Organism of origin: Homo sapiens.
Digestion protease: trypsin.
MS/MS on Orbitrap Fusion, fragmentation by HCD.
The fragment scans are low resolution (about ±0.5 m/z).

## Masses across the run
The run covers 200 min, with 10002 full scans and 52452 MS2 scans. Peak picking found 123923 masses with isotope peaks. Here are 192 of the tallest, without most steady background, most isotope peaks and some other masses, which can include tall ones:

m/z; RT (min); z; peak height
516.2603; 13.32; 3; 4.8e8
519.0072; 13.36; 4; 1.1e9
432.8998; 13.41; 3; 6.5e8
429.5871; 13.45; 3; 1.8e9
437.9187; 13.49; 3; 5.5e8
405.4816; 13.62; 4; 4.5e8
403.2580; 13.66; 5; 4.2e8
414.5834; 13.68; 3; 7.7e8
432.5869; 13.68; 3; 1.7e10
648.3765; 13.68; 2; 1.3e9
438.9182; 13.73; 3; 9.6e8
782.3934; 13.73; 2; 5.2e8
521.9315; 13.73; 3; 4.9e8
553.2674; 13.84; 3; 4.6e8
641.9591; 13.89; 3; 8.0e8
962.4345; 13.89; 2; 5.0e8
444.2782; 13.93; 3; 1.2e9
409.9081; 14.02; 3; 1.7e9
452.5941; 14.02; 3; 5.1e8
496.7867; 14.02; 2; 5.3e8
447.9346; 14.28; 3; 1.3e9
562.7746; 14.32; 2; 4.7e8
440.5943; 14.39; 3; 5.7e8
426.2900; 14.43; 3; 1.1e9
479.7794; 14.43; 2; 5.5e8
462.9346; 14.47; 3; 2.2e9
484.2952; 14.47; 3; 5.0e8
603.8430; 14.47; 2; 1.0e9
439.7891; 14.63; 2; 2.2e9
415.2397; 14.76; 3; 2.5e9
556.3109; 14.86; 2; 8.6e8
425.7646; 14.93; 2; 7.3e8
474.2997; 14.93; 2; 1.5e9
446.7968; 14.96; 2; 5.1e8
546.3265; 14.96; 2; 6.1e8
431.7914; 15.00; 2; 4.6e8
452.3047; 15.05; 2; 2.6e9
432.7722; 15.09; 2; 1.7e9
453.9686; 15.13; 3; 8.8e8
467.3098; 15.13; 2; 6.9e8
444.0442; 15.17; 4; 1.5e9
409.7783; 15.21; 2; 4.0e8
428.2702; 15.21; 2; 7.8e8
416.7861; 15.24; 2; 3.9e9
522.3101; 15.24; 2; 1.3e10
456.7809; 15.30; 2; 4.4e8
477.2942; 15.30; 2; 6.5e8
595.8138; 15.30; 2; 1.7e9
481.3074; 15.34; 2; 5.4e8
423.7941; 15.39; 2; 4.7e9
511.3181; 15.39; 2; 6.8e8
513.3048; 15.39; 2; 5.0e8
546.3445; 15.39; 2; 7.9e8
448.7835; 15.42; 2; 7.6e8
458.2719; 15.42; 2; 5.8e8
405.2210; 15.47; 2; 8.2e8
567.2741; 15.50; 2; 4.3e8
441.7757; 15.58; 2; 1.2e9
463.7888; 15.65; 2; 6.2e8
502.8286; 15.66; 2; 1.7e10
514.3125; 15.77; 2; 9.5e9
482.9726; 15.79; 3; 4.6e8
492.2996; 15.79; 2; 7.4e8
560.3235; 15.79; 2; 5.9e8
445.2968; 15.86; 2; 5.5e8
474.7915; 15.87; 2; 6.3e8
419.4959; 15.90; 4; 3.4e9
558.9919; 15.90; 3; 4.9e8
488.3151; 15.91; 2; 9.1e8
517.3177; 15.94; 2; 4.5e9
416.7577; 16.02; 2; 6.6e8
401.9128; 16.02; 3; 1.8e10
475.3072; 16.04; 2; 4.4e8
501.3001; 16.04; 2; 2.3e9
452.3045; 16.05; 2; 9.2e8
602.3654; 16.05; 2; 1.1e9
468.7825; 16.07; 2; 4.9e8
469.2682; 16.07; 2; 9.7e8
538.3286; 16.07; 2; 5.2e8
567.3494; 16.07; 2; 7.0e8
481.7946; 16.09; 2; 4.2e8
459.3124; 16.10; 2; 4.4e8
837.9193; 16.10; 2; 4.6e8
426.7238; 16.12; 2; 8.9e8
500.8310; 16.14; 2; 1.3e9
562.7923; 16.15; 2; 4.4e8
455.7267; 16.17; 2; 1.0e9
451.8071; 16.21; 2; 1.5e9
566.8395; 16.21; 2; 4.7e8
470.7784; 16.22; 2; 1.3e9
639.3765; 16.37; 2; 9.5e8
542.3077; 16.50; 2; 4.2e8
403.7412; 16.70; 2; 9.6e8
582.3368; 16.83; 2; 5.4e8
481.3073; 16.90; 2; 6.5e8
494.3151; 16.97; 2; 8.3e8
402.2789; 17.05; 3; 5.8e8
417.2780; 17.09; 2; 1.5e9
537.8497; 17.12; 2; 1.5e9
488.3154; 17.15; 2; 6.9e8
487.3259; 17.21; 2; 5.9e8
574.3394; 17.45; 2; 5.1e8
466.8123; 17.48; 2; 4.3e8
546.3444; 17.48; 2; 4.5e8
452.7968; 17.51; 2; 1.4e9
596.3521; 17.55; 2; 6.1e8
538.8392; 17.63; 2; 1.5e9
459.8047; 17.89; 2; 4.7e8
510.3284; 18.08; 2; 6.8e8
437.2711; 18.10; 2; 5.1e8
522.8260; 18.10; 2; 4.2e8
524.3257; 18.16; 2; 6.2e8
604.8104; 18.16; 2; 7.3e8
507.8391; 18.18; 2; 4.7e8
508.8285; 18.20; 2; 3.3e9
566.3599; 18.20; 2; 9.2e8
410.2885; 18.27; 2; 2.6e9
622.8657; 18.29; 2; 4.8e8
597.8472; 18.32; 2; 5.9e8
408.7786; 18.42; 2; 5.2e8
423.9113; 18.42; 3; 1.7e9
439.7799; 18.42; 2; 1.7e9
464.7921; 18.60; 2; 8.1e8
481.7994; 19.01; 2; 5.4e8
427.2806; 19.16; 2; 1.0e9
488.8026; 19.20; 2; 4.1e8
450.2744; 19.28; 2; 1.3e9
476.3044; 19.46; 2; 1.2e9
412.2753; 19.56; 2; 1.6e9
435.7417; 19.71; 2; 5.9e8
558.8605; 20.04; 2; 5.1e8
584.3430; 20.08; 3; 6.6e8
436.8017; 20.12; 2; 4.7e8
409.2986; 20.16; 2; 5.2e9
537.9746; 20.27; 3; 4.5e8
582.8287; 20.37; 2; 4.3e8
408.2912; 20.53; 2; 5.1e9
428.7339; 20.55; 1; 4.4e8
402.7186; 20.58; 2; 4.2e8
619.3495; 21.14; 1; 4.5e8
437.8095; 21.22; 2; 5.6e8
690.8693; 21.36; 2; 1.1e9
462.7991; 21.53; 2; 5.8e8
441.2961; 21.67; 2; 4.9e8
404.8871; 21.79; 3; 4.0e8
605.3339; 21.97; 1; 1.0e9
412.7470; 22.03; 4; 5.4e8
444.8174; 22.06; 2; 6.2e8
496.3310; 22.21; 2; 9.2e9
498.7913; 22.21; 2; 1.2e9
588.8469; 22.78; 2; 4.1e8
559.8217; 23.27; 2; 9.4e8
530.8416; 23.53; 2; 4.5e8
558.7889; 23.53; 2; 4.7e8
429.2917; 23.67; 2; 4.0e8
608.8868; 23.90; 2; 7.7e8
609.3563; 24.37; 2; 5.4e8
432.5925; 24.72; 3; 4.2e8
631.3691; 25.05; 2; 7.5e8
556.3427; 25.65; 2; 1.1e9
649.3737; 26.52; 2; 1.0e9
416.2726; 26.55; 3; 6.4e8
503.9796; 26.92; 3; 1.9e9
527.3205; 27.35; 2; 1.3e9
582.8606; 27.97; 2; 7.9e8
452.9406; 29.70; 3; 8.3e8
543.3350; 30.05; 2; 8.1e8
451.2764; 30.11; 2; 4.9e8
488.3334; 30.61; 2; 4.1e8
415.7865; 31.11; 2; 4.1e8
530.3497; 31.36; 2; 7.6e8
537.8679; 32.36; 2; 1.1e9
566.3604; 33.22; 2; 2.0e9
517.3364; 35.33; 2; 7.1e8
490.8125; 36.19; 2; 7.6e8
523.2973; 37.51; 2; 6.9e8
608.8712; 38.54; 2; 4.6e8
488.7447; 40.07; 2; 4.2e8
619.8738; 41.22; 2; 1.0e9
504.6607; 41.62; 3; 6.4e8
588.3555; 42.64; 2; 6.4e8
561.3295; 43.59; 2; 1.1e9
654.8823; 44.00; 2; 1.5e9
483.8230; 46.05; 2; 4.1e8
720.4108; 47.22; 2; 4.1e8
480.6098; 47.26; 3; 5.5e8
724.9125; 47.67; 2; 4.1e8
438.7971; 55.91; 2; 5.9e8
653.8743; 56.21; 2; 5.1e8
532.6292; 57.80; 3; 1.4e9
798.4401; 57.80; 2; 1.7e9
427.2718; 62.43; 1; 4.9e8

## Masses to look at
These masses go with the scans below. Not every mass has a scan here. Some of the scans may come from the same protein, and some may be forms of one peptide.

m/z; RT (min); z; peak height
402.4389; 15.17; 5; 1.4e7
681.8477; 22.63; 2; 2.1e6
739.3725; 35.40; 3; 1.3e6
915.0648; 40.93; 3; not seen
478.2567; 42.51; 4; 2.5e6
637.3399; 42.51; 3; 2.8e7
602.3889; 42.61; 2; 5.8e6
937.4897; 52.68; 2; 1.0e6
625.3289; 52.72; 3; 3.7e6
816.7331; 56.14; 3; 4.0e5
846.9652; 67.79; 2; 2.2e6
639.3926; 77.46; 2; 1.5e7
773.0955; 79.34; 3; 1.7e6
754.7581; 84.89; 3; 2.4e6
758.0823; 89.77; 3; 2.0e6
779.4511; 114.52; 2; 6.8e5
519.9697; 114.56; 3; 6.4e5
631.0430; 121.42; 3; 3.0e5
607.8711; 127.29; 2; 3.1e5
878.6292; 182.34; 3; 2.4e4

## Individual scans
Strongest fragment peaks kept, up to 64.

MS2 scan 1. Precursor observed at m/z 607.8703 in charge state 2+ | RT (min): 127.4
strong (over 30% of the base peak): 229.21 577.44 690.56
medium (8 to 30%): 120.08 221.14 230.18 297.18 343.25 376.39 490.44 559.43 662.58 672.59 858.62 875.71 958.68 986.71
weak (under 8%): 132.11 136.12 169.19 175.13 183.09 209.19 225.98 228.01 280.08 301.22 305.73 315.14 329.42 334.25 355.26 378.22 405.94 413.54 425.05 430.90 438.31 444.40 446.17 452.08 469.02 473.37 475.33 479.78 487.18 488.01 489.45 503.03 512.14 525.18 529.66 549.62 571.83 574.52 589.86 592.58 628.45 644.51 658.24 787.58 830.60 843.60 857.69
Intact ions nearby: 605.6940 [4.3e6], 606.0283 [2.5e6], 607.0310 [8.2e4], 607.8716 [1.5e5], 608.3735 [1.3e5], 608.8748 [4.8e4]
Candidate: (+229.16)-LFSLPAQPL
How sure: 99%
Other candidates: nothing close
From: Double-strand-break repair protein rad21 homolog (RAD21, O60216)
Explained peaks:
* 120.08 = imm. F
* 132.11 = y1
* 229.21 = y2
* 343.25 = b1
* 490.44 = b2
* 559.43 = b3-H2O
* 577.44 = b3
* 662.58 = a4
* 672.59 = b4-H2O
* 690.56 = b4
* 787.58 = b5
* 830.60 = a6
* 858.62 = b6
* 958.68 = a7
* 986.71 = b7

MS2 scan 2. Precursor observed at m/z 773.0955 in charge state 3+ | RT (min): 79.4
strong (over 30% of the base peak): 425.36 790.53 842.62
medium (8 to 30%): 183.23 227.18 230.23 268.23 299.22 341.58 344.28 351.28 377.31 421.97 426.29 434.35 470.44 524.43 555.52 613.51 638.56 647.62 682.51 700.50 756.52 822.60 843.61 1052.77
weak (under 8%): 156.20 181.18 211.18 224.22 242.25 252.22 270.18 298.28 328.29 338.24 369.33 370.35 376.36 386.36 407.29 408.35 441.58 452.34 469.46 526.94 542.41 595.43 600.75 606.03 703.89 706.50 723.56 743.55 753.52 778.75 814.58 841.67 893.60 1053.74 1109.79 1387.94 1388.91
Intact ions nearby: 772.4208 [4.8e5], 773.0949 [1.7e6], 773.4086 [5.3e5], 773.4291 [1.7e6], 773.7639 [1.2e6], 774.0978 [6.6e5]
Candidate: (+229.16)-NPTASAAPLGTTLAVQAVPTAH
How sure: 99%
Other candidates: nothing close
From: Activating transcription factor 7-interacting protein 1 (ATF7IP, Q6VMQ6)
Explained peaks:
* 156.20 = y1
* 227.18 = y2
* 298.28 = y6++
* 328.29 = y3
* 344.28 = b1
* 407.29 = y4-H2O
* 421.97 = b7++
* 425.36 = y4
* 426.29 = y4 isotope
* 470.44 = b8++
* 524.43 = y5
* 542.41 = b3
* 555.52 = b10++
* 606.03 = b11++
* 613.51 = b4
* 647.62 = b12-H2O++
* 682.51 = b5-H2O
* 700.50 = b5
* 706.50 = y7-NH3
* 723.56 = y7
* 743.55 = a6
* 753.52 = b6-H2O
* 814.58 = a7
* 822.60 = y8
* 842.62 = b7
* 843.61 = b7 isotope
* 893.60 = y9
* 1052.77 = b9
* 1053.74 = b9 isotope
* 1109.79 = b10

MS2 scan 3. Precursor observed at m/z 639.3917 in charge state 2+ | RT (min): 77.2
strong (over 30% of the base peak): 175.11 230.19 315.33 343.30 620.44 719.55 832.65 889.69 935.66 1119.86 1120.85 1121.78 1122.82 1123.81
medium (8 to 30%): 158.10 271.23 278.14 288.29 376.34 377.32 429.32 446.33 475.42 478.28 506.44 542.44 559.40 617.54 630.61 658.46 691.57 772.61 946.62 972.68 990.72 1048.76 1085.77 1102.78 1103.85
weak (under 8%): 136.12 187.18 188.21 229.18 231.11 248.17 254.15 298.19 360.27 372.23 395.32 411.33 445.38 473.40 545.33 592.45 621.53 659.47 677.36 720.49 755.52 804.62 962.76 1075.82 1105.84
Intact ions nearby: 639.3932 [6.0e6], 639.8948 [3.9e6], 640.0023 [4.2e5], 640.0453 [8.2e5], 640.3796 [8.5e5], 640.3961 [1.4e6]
Candidate: (+229.16)-IYNVIGTLR
How sure: 99%
Other candidates: nothing close
From: Glutamate carboxypeptidase 2 (FOLH1, Q04609) (or a close relative)
Explained peaks:
* 136.12 = imm. Y
* 175.11 = y1
* 271.23 = y2-NH3 or y5-H2O++
* 288.29 = y2
* 315.33 = a1
* 343.30 = b1
* 429.32 = y4-NH3
* 446.33 = y4
* 506.44 = b2
* 542.44 = y5-NH3
* 559.40 = y5
* 592.45 = a3
* 620.44 = b3
* 621.53 = b3 isotope
* 630.61 = p-H2O++
* 658.46 = y6
* 659.47 = y6 isotope
* 691.57 = a4
* 719.55 = b4
* 720.49 = b4 isotope
* 755.52 = y7-NH3
* 772.61 = y7
* 804.62 = a5
* 832.65 = b5
* 889.69 = b6
* 935.66 = y8
* 962.76 = a7
* 972.68 = b7-H2O
* 990.72 = b7
* 1075.82 = a8
* 1085.77 = b8-H2O
* 1103.85 = b8

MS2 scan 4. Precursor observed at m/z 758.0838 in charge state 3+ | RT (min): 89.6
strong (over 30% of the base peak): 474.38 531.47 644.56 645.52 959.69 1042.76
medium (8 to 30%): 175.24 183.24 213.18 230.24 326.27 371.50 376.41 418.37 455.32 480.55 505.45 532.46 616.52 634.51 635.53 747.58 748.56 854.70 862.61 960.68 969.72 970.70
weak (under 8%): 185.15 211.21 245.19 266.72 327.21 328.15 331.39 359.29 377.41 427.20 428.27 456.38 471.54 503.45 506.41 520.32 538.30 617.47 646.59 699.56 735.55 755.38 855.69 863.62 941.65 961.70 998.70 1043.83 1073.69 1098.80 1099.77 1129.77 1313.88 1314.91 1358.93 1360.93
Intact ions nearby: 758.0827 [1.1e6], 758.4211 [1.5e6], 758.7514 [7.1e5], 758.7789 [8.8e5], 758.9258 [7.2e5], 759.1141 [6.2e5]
Candidate: (+229.16)-TSLLPIDETNPDLEEK(+229.16)
How sure: 99%
Other candidates: nothing close
From: Activating transcription factor 7-interacting protein 1 (ATF7IP, Q6VMQ6)
Explained peaks:
* 331.39 = b1
* 359.29 = y1-NH3
* 371.50 = b5++
* 376.41 = y1
* 377.41 = y1 isotope
* 418.37 = b2
* 480.55 = y6++
* 503.45 = a3
* 505.45 = y2
* 506.41 = y2 isotope
* 531.47 = b3
* 532.46 = b3 isotope
* 616.52 = y3-H2O or a4
* 634.51 = y3
* 635.53 = y3 isotope
* 644.56 = b4
* 645.52 = b4 isotope
* 747.58 = y4
* 748.56 = y4 isotope
* 854.70 = b6
* 855.69 = b6 isotope
* 862.61 = y5
* 863.62 = y5 isotope
* 959.69 = y6
* 960.68 = y6 isotope
* 969.72 = b7
* 970.70 = b7 isotope
* 1073.69 = y7
* 1098.80 = b8
* 1313.88 = b10

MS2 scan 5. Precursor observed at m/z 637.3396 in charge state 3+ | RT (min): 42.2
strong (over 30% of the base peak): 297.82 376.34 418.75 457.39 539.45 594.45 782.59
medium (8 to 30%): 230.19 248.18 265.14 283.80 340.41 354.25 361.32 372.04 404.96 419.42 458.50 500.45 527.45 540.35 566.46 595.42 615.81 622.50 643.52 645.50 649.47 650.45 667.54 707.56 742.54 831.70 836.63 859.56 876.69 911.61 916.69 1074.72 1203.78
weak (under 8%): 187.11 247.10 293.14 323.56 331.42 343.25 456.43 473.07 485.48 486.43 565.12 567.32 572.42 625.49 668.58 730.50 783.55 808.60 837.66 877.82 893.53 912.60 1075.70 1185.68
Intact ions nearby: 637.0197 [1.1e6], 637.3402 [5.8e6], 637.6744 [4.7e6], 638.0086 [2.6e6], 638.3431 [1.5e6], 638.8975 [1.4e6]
Candidate: (+229.16)-INHLEYEDQYK(+229.16)
How sure: 99%
Other candidates: nothing close
From: Double-strand-break repair protein rad21 homolog (RAD21, O60216)
Explained peaks:
* 297.82 = b3++
* 343.25 = b1
* 376.34 = y1
* 418.75 = b5++
* 456.43 = y5++
* 457.39 = b2
* 458.50 = b2 isotope
* 485.48 = y9+++
* 500.45 = b6++
* 539.45 = y2
* 540.35 = y2 isotope
* 565.12 = b7++
* 566.46 = a3
* 594.45 = b3
* 595.42 = b3 isotope
* 622.50 = b8++
* 649.47 = y3-H2O
* 667.54 = y3
* 668.58 = y3 isotope
* 707.56 = b4
* 782.59 = y4
* 783.55 = y4 isotope
* 836.63 = b5
* 837.66 = b5 isotope
* 893.53 = y5-H2O
* 911.61 = y5
* 912.60 = y5 isotope
* 1074.72 = y6
* 1075.70 = y6 isotope
* 1185.68 = y7-H2O
* 1203.78 = y7

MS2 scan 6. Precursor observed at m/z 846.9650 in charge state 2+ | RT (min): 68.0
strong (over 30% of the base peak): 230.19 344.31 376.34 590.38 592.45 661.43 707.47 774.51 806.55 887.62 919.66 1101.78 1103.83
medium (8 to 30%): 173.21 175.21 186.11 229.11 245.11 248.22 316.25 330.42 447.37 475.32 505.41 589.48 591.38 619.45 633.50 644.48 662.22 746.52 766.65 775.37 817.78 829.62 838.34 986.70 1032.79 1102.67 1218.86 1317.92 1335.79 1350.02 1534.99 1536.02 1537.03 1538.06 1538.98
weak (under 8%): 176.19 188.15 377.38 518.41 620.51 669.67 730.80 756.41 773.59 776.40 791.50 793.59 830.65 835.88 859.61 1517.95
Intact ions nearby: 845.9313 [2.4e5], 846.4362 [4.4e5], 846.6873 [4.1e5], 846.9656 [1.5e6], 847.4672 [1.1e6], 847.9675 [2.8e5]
Candidate: (+229.16)-NMDAIIVDSEK(+229.16)
How sure: 99%
Other candidates: nothing close
From: Structural maintenance of chromosomes protein 1A (SMC1A, Q14683)
Explained peaks:
* 316.25 = a1
* 344.31 = b1
* 376.34 = y1
* 377.38 = y1 isotope
* 447.37 = a2
* 475.32 = b2
* 505.41 = y2
* 590.38 = b3
* 591.38 = b3 isotope
* 592.45 = y3
* 633.50 = a4
* 644.48 = b4-NH3
* 661.43 = b4
* 707.47 = y4
* 746.52 = a5
* 756.41 = b5-H2O
* 774.51 = b5
* 775.37 = b5 isotope
* 806.55 = y5
* 838.34 = p-H2O++
* 859.61 = a6
* 887.62 = b6
* 919.66 = y6
* 986.70 = b7
* 1032.79 = y7
* 1101.78 = b8
* 1102.67 = b8 isotope
* 1103.83 = y8
* 1218.86 = y9

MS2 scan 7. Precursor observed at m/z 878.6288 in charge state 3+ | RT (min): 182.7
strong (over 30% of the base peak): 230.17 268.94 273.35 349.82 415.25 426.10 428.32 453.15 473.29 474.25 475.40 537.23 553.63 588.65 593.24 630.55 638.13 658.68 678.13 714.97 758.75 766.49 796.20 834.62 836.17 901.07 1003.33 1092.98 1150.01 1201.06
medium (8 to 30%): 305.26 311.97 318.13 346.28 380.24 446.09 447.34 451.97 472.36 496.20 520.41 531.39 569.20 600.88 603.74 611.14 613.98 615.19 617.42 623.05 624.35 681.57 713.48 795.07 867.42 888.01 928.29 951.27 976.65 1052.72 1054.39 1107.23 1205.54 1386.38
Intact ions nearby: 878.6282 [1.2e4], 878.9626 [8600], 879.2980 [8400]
Candidate: unidentified

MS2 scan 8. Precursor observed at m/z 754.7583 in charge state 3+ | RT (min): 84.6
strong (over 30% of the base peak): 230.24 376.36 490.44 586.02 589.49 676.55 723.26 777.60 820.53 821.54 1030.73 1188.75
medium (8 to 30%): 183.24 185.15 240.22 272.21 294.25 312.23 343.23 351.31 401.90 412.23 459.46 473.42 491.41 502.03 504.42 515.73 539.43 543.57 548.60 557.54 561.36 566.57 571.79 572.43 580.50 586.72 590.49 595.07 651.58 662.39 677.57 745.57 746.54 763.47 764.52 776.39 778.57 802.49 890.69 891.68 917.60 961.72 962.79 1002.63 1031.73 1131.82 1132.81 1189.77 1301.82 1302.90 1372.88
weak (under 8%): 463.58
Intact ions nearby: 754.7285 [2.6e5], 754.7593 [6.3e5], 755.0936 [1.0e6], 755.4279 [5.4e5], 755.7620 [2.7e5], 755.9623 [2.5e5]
Candidate: (+229.16)-SEDTTGPITGLALTSVNK(+229.16)
How sure: 99%
Other candidates: nothing close
From: Golgi-specific brefeldin A-resistance guanine nucleotide exchange factor 1 (GBF1, Q92538)
Explained peaks:
* 376.36 = y1
* 473.42 = y2-NH3
* 490.44 = y2
* 491.41 = y2 isotope
* 557.54 = b9-H2O++ or y9-H2O++
* 561.36 = b3
* 566.57 = y9++ or b9++
* 572.43 = y3-NH3
* 586.02 = b10-H2O++
* 589.49 = y3
* 590.49 = y3 isotope
* 595.07 = b10++
* 651.58 = b11++
* 662.39 = b4
* 676.55 = y4
* 677.57 = y4 isotope
* 745.57 = b5-H2O
* 763.47 = b5
* 764.52 = b5 isotope
* 777.60 = y5
* 778.57 = y5 isotope
* 802.49 = b6-H2O
* 820.53 = b6
* 821.54 = b6 isotope
* 890.69 = y6
* 891.68 = y6 isotope
* 917.60 = b7
* 961.72 = y7
* 962.79 = y7 isotope
* 1002.63 = a8
* 1030.73 = b8
* 1031.73 = b8 isotope
* 1131.82 = y9
* 1132.81 = y9 isotope
* 1188.75 = b10
* 1189.77 = b10 isotope
* 1301.82 = b11
* 1302.90 = b11 isotope
* 1372.88 = b12

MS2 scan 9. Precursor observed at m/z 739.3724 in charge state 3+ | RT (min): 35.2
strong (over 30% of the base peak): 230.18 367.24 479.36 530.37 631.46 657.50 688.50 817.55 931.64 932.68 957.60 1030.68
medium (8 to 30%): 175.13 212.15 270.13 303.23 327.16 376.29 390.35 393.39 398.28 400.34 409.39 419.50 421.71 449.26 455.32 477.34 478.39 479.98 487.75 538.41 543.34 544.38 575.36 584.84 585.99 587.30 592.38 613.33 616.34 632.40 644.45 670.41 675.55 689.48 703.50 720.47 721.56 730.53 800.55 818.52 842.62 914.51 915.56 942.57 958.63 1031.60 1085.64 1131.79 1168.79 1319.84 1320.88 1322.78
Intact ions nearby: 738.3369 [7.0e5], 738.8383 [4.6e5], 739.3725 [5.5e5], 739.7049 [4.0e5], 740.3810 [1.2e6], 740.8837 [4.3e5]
Candidate: (+229.16)-HYTGPGDQTVNPQNGFVR
How sure: 99%
Other candidates: nothing close
From: Probable ATP-dependent RNA helicase DDX20 (DDX20, Q9UHI6)
Explained peaks:
* 175.13 = y1
* 367.24 = b1
* 393.39 = b5++
* 409.39 = y7++
* 478.39 = y4
* 479.36 = b7++
* 530.37 = b2
* 543.34 = b8++
* 575.36 = y5-NH3
* 592.38 = y5
* 631.46 = b3
* 632.40 = b3 isotope
* 670.41 = b4-H2O
* 688.50 = b4
* 689.48 = b4 isotope
* 703.50 = y6-NH3
* 720.47 = y6
* 800.55 = y7-NH3
* 817.55 = y7
* 818.52 = y7 isotope
* 842.62 = b6
* 931.64 = y8
* 932.68 = y8 isotope
* 957.60 = b7
* 958.63 = b7 isotope
* 1030.68 = y9
* 1031.60 = y9 isotope
* 1085.64 = b8
* 1131.79 = y10

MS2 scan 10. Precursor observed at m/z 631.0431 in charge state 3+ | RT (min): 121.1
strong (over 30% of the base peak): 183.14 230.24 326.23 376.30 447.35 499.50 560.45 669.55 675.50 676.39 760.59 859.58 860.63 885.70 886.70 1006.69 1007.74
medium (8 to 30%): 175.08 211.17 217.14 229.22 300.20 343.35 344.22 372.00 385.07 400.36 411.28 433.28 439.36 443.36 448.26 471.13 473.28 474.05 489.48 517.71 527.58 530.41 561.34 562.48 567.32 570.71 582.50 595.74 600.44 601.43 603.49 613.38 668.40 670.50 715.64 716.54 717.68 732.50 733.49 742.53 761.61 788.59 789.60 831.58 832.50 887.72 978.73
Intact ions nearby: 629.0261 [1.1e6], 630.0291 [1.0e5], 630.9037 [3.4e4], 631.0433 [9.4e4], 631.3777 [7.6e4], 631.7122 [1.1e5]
Candidate: unknown

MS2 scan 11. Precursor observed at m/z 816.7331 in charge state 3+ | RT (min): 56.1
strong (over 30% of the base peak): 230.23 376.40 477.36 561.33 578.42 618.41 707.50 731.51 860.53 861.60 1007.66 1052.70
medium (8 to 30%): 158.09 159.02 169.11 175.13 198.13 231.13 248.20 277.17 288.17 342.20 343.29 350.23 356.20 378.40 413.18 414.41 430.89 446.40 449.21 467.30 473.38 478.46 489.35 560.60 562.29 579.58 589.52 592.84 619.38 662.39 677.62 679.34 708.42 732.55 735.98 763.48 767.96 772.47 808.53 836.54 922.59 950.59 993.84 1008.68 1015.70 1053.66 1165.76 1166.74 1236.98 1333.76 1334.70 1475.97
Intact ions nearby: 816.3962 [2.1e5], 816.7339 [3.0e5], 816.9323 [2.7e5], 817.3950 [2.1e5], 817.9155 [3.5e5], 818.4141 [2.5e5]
Candidate: none found

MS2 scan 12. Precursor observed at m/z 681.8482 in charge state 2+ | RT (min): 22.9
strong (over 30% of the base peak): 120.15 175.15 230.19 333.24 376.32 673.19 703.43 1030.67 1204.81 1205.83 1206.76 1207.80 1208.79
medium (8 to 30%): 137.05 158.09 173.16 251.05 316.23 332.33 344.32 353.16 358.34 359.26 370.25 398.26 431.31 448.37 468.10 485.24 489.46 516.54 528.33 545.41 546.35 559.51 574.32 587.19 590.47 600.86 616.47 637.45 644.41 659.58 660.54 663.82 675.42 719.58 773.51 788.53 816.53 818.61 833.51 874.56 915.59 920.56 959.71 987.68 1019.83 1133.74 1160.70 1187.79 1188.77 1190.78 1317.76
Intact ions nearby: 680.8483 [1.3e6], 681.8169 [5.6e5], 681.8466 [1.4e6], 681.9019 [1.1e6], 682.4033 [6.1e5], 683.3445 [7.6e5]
Candidate: (+229.16)-PSC(+57.02)EIVDGTR
How sure: 99%
Other candidates: nothing close
From: Golgi-specific brefeldin A-resistance guanine nucleotide exchange factor 1 (GBF1, Q92538)
Explained peaks:
* 175.15 = y1
* 316.23 = y3-NH3
* 333.24 = y3
* 431.31 = y4-NH3
* 448.37 = y4
* 574.32 = b3
* 660.54 = y6
* 673.19 = p-H2O++
* 675.42 = a4
* 703.43 = b4
* 816.53 = b5
* 915.59 = b6
* 1030.67 = b7
* 1188.77 = b9

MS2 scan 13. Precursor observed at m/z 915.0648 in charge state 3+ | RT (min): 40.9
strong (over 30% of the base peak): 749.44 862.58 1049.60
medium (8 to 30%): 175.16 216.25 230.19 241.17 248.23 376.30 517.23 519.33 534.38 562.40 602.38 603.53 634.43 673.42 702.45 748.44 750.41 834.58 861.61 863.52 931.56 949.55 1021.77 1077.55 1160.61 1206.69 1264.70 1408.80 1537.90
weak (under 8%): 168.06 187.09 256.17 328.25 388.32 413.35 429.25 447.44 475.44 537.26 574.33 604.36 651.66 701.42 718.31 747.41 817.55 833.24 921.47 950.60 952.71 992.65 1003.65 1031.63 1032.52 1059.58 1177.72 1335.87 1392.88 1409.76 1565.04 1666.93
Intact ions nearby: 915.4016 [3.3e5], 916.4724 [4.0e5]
Candidate: (+229.16)-GTMDDISQEEGSSQGEDS(+27.99)VSGSQR
How sure: 70%
Other candidates: (+229.16)-GTMDDISQEEGSSQGEDSVS(+27.99)GSQR, 15%
Same sequence; the site is what is uncertain.
From: Structural maintenance of chromosomes protein 1A (SMC1A, Q14683)
Explained peaks, assuming the first:
* 175.16 = y1
* 388.32 = b2
* 429.25 = y4-H2O
* 447.44 = y4
* 519.33 = b3
* 534.38 = y5
* 634.43 = b4
* 748.44 = y7
* 749.44 = b5
* 750.41 = b5 isotope
* 862.58 = b6
* 863.52 = y8
* 931.56 = b7-H2O
* 949.55 = b7
* 950.60 = b7 isotope
* 992.65 = y9
* 1031.63 = y10-H2O
* 1049.60 = y10
* 1059.58 = b8-H2O
* 1077.55 = b8
* 1160.61 = y11-NH3
* 1206.69 = b9
* 1264.70 = y12
* 1335.87 = b10
* 1392.88 = b11
* 1408.80 = y14
* 1409.76 = y14 isotope
* 1666.93 = y16

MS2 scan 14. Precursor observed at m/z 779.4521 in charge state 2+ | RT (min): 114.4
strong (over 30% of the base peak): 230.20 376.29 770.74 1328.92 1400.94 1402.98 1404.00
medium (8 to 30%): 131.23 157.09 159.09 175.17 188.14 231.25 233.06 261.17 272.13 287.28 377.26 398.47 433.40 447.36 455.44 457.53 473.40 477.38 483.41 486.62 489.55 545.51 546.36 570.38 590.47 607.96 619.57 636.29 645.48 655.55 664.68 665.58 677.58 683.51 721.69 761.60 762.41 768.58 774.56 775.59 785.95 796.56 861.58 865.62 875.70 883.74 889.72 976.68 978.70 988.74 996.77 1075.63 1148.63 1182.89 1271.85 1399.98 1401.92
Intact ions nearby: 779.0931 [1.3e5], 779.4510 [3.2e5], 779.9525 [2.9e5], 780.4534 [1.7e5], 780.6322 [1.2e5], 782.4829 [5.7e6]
Candidate: (+229.16)-GPVSLLSLWSNR
How sure: 99%
Other candidates: nothing close
From: Integrator complex subunit 13 (INTS13, Q9NVM9)
Explained peaks:
* 159.09 = imm. W
* 175.17 = y1
* 287.28 = b1
* 376.29 = y3
* 377.26 = y3 isotope
* 455.44 = a3
* 483.41 = b3
* 570.38 = b4
* 655.55 = a5
* 683.51 = b5
* 762.41 = y6
* 768.58 = a6
* 770.74 = p-H2O++
* 796.56 = b6
* 865.62 = b7-H2O
* 875.70 = y7
* 883.74 = b7
* 978.70 = b8-H2O
* 988.74 = y8
* 996.77 = b8
* 1075.63 = y9
* 1182.89 = b9
* 1271.85 = y11

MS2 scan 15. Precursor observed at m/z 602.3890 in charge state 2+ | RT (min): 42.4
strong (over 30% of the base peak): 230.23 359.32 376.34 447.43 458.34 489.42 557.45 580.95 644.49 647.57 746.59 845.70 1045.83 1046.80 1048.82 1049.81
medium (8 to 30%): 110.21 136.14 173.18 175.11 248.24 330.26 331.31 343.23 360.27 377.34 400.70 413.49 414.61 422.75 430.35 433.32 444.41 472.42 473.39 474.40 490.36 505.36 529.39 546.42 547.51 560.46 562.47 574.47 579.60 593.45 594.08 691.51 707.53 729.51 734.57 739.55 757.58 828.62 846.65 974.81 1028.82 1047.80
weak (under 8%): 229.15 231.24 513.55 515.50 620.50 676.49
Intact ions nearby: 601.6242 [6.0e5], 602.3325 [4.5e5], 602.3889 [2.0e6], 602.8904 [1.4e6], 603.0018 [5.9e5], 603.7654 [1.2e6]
Candidate: (+229.16)-EVVSLAK(+229.16)
How sure: 99%
Other candidates: nothing close
From: Transcription elongation factor A protein 3 (TCEA3, O75764)
Explained peaks:
* 331.31 = a1
* 359.32 = b1
* 360.27 = b1 isotope
* 376.34 = y1
* 377.34 = y1 isotope
* 430.35 = a2 or y2-NH3
* 447.43 = y2
* 458.34 = b2
* 529.39 = a3
* 557.45 = b3
* 560.46 = y3
* 593.45 = p-H2O++
* 644.49 = b4
* 647.57 = y4
* 739.55 = b5-H2O
* 746.59 = y5
* 757.58 = b5
* 828.62 = b6
* 845.70 = y6
* 846.65 = y6 isotope

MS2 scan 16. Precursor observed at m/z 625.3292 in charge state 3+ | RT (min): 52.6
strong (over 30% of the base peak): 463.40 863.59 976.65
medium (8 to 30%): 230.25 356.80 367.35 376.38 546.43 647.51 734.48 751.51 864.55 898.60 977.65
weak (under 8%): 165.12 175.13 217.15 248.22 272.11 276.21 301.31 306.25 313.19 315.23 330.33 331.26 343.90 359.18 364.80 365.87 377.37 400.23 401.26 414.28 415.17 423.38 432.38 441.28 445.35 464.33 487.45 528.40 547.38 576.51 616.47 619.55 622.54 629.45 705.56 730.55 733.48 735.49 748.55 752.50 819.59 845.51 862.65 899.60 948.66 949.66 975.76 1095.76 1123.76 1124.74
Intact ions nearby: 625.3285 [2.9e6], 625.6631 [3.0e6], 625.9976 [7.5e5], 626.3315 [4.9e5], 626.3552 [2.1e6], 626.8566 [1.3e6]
Candidate: (+229.16)-TGGTTTDLFQC(+57.02)SK(+229.16)
How sure: 99%
Other candidates: nothing close
From: Transcription elongation factor A protein 3 (TCEA3, O75764)
Explained peaks:
* 331.26 = b1
* 376.38 = y1
* 377.37 = y1 isotope
* 432.38 = b7++
* 445.35 = b3
* 463.40 = y2
* 464.33 = y2 isotope
* 528.40 = b4-H2O
* 546.43 = b4
* 547.38 = b4 isotope
* 629.45 = b5-H2O
* 647.51 = b5
* 730.55 = b6-H2O
* 733.48 = y4-H2O
* 734.48 = y4-NH3
* 735.49 = y4-NH3 isotope
* 748.55 = b6
* 751.51 = y4
* 752.50 = y4 isotope
* 845.51 = b7-H2O
* 863.59 = b7
* 864.55 = b7 isotope
* 898.60 = y5
* 899.60 = y5 isotope
* 976.65 = b8
* 977.65 = b8 isotope
* 1123.76 = b9
* 1124.74 = b9 isotope

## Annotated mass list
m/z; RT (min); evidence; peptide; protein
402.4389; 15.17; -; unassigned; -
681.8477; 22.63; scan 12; (+229.16)-PSC(+57.02)EIVDGTR; GBF1
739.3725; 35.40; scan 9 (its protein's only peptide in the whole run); (+229.16)-HYTGPGDQTVNPQNGFVR; DDX20 (rests on one peptide)
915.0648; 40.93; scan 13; (+229.16)-GTMDDISQEEGSSQGEDS(+27.99)VSGSQR (site uncertain); SMC1A
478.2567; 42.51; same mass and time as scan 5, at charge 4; (+229.16)-INHLEYEDQYK(+229.16); RAD21
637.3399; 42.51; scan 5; (+229.16)-INHLEYEDQYK(+229.16); RAD21
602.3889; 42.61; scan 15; (+229.16)-EVVSLAK(+229.16); TCEA3
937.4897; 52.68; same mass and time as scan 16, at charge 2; (+229.16)-TGGTTTDLFQC(+57.02)SK(+229.16); TCEA3
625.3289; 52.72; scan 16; (+229.16)-TGGTTTDLFQC(+57.02)SK(+229.16); TCEA3
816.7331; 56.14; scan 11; unassigned; -
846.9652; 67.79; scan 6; (+229.16)-NMDAIIVDSEK(+229.16); SMC1A
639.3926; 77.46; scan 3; (+229.16)-IYNVIGTLR; FOLH1 (or a close relative)
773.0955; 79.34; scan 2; (+229.16)-NPTASAAPLGTTLAVQAVPTAH; ATF7IP
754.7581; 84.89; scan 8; (+229.16)-SEDTTGPITGLALTSVNK(+229.16); GBF1
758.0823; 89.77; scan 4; (+229.16)-TSLLPIDETNPDLEEK(+229.16); ATF7IP
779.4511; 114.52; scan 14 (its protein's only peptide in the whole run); (+229.16)-GPVSLLSLWSNR; INTS13 (rests on one peptide)
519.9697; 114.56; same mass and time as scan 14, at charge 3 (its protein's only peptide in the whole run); (+229.16)-GPVSLLSLWSNR; INTS13 (rests on one peptide)
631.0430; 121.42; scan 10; unassigned; -
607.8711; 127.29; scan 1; (+229.16)-LFSLPAQPL; RAD21
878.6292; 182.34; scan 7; unassigned; -

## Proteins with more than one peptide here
- Scans 1 and 5: 2 peptides of Double-strand-break repair protein rad21 homolog (RAD21, O60216). These scans cover residues 206-216 and 372-380 of its 631 residues.
- Scans 2 and 4: 2 peptides of Activating transcription factor 7-interacting protein 1 (ATF7IP, Q6VMQ6). These scans cover residues 455-470 and 858-879 of its 1270 residues.
- Scans 6 and 13: 2 peptides of Structural maintenance of chromosomes protein 1A (SMC1A, Q14683). These scans cover residues 541-551 and 945-968 of its 1233 residues.
- Scans 8 and 12: 2 peptides of Golgi-specific brefeldin A-resistance guanine nucleotide exchange factor 1 (GBF1, Q92538). These scans cover residues 74-91 and 612-621 of its 1860 residues.
- Scans 15 and 16: 2 peptides of Transcription elongation factor A protein 3 (TCEA3, O75764). These scans cover residues 63-69 and 300-312 of its 348 residues.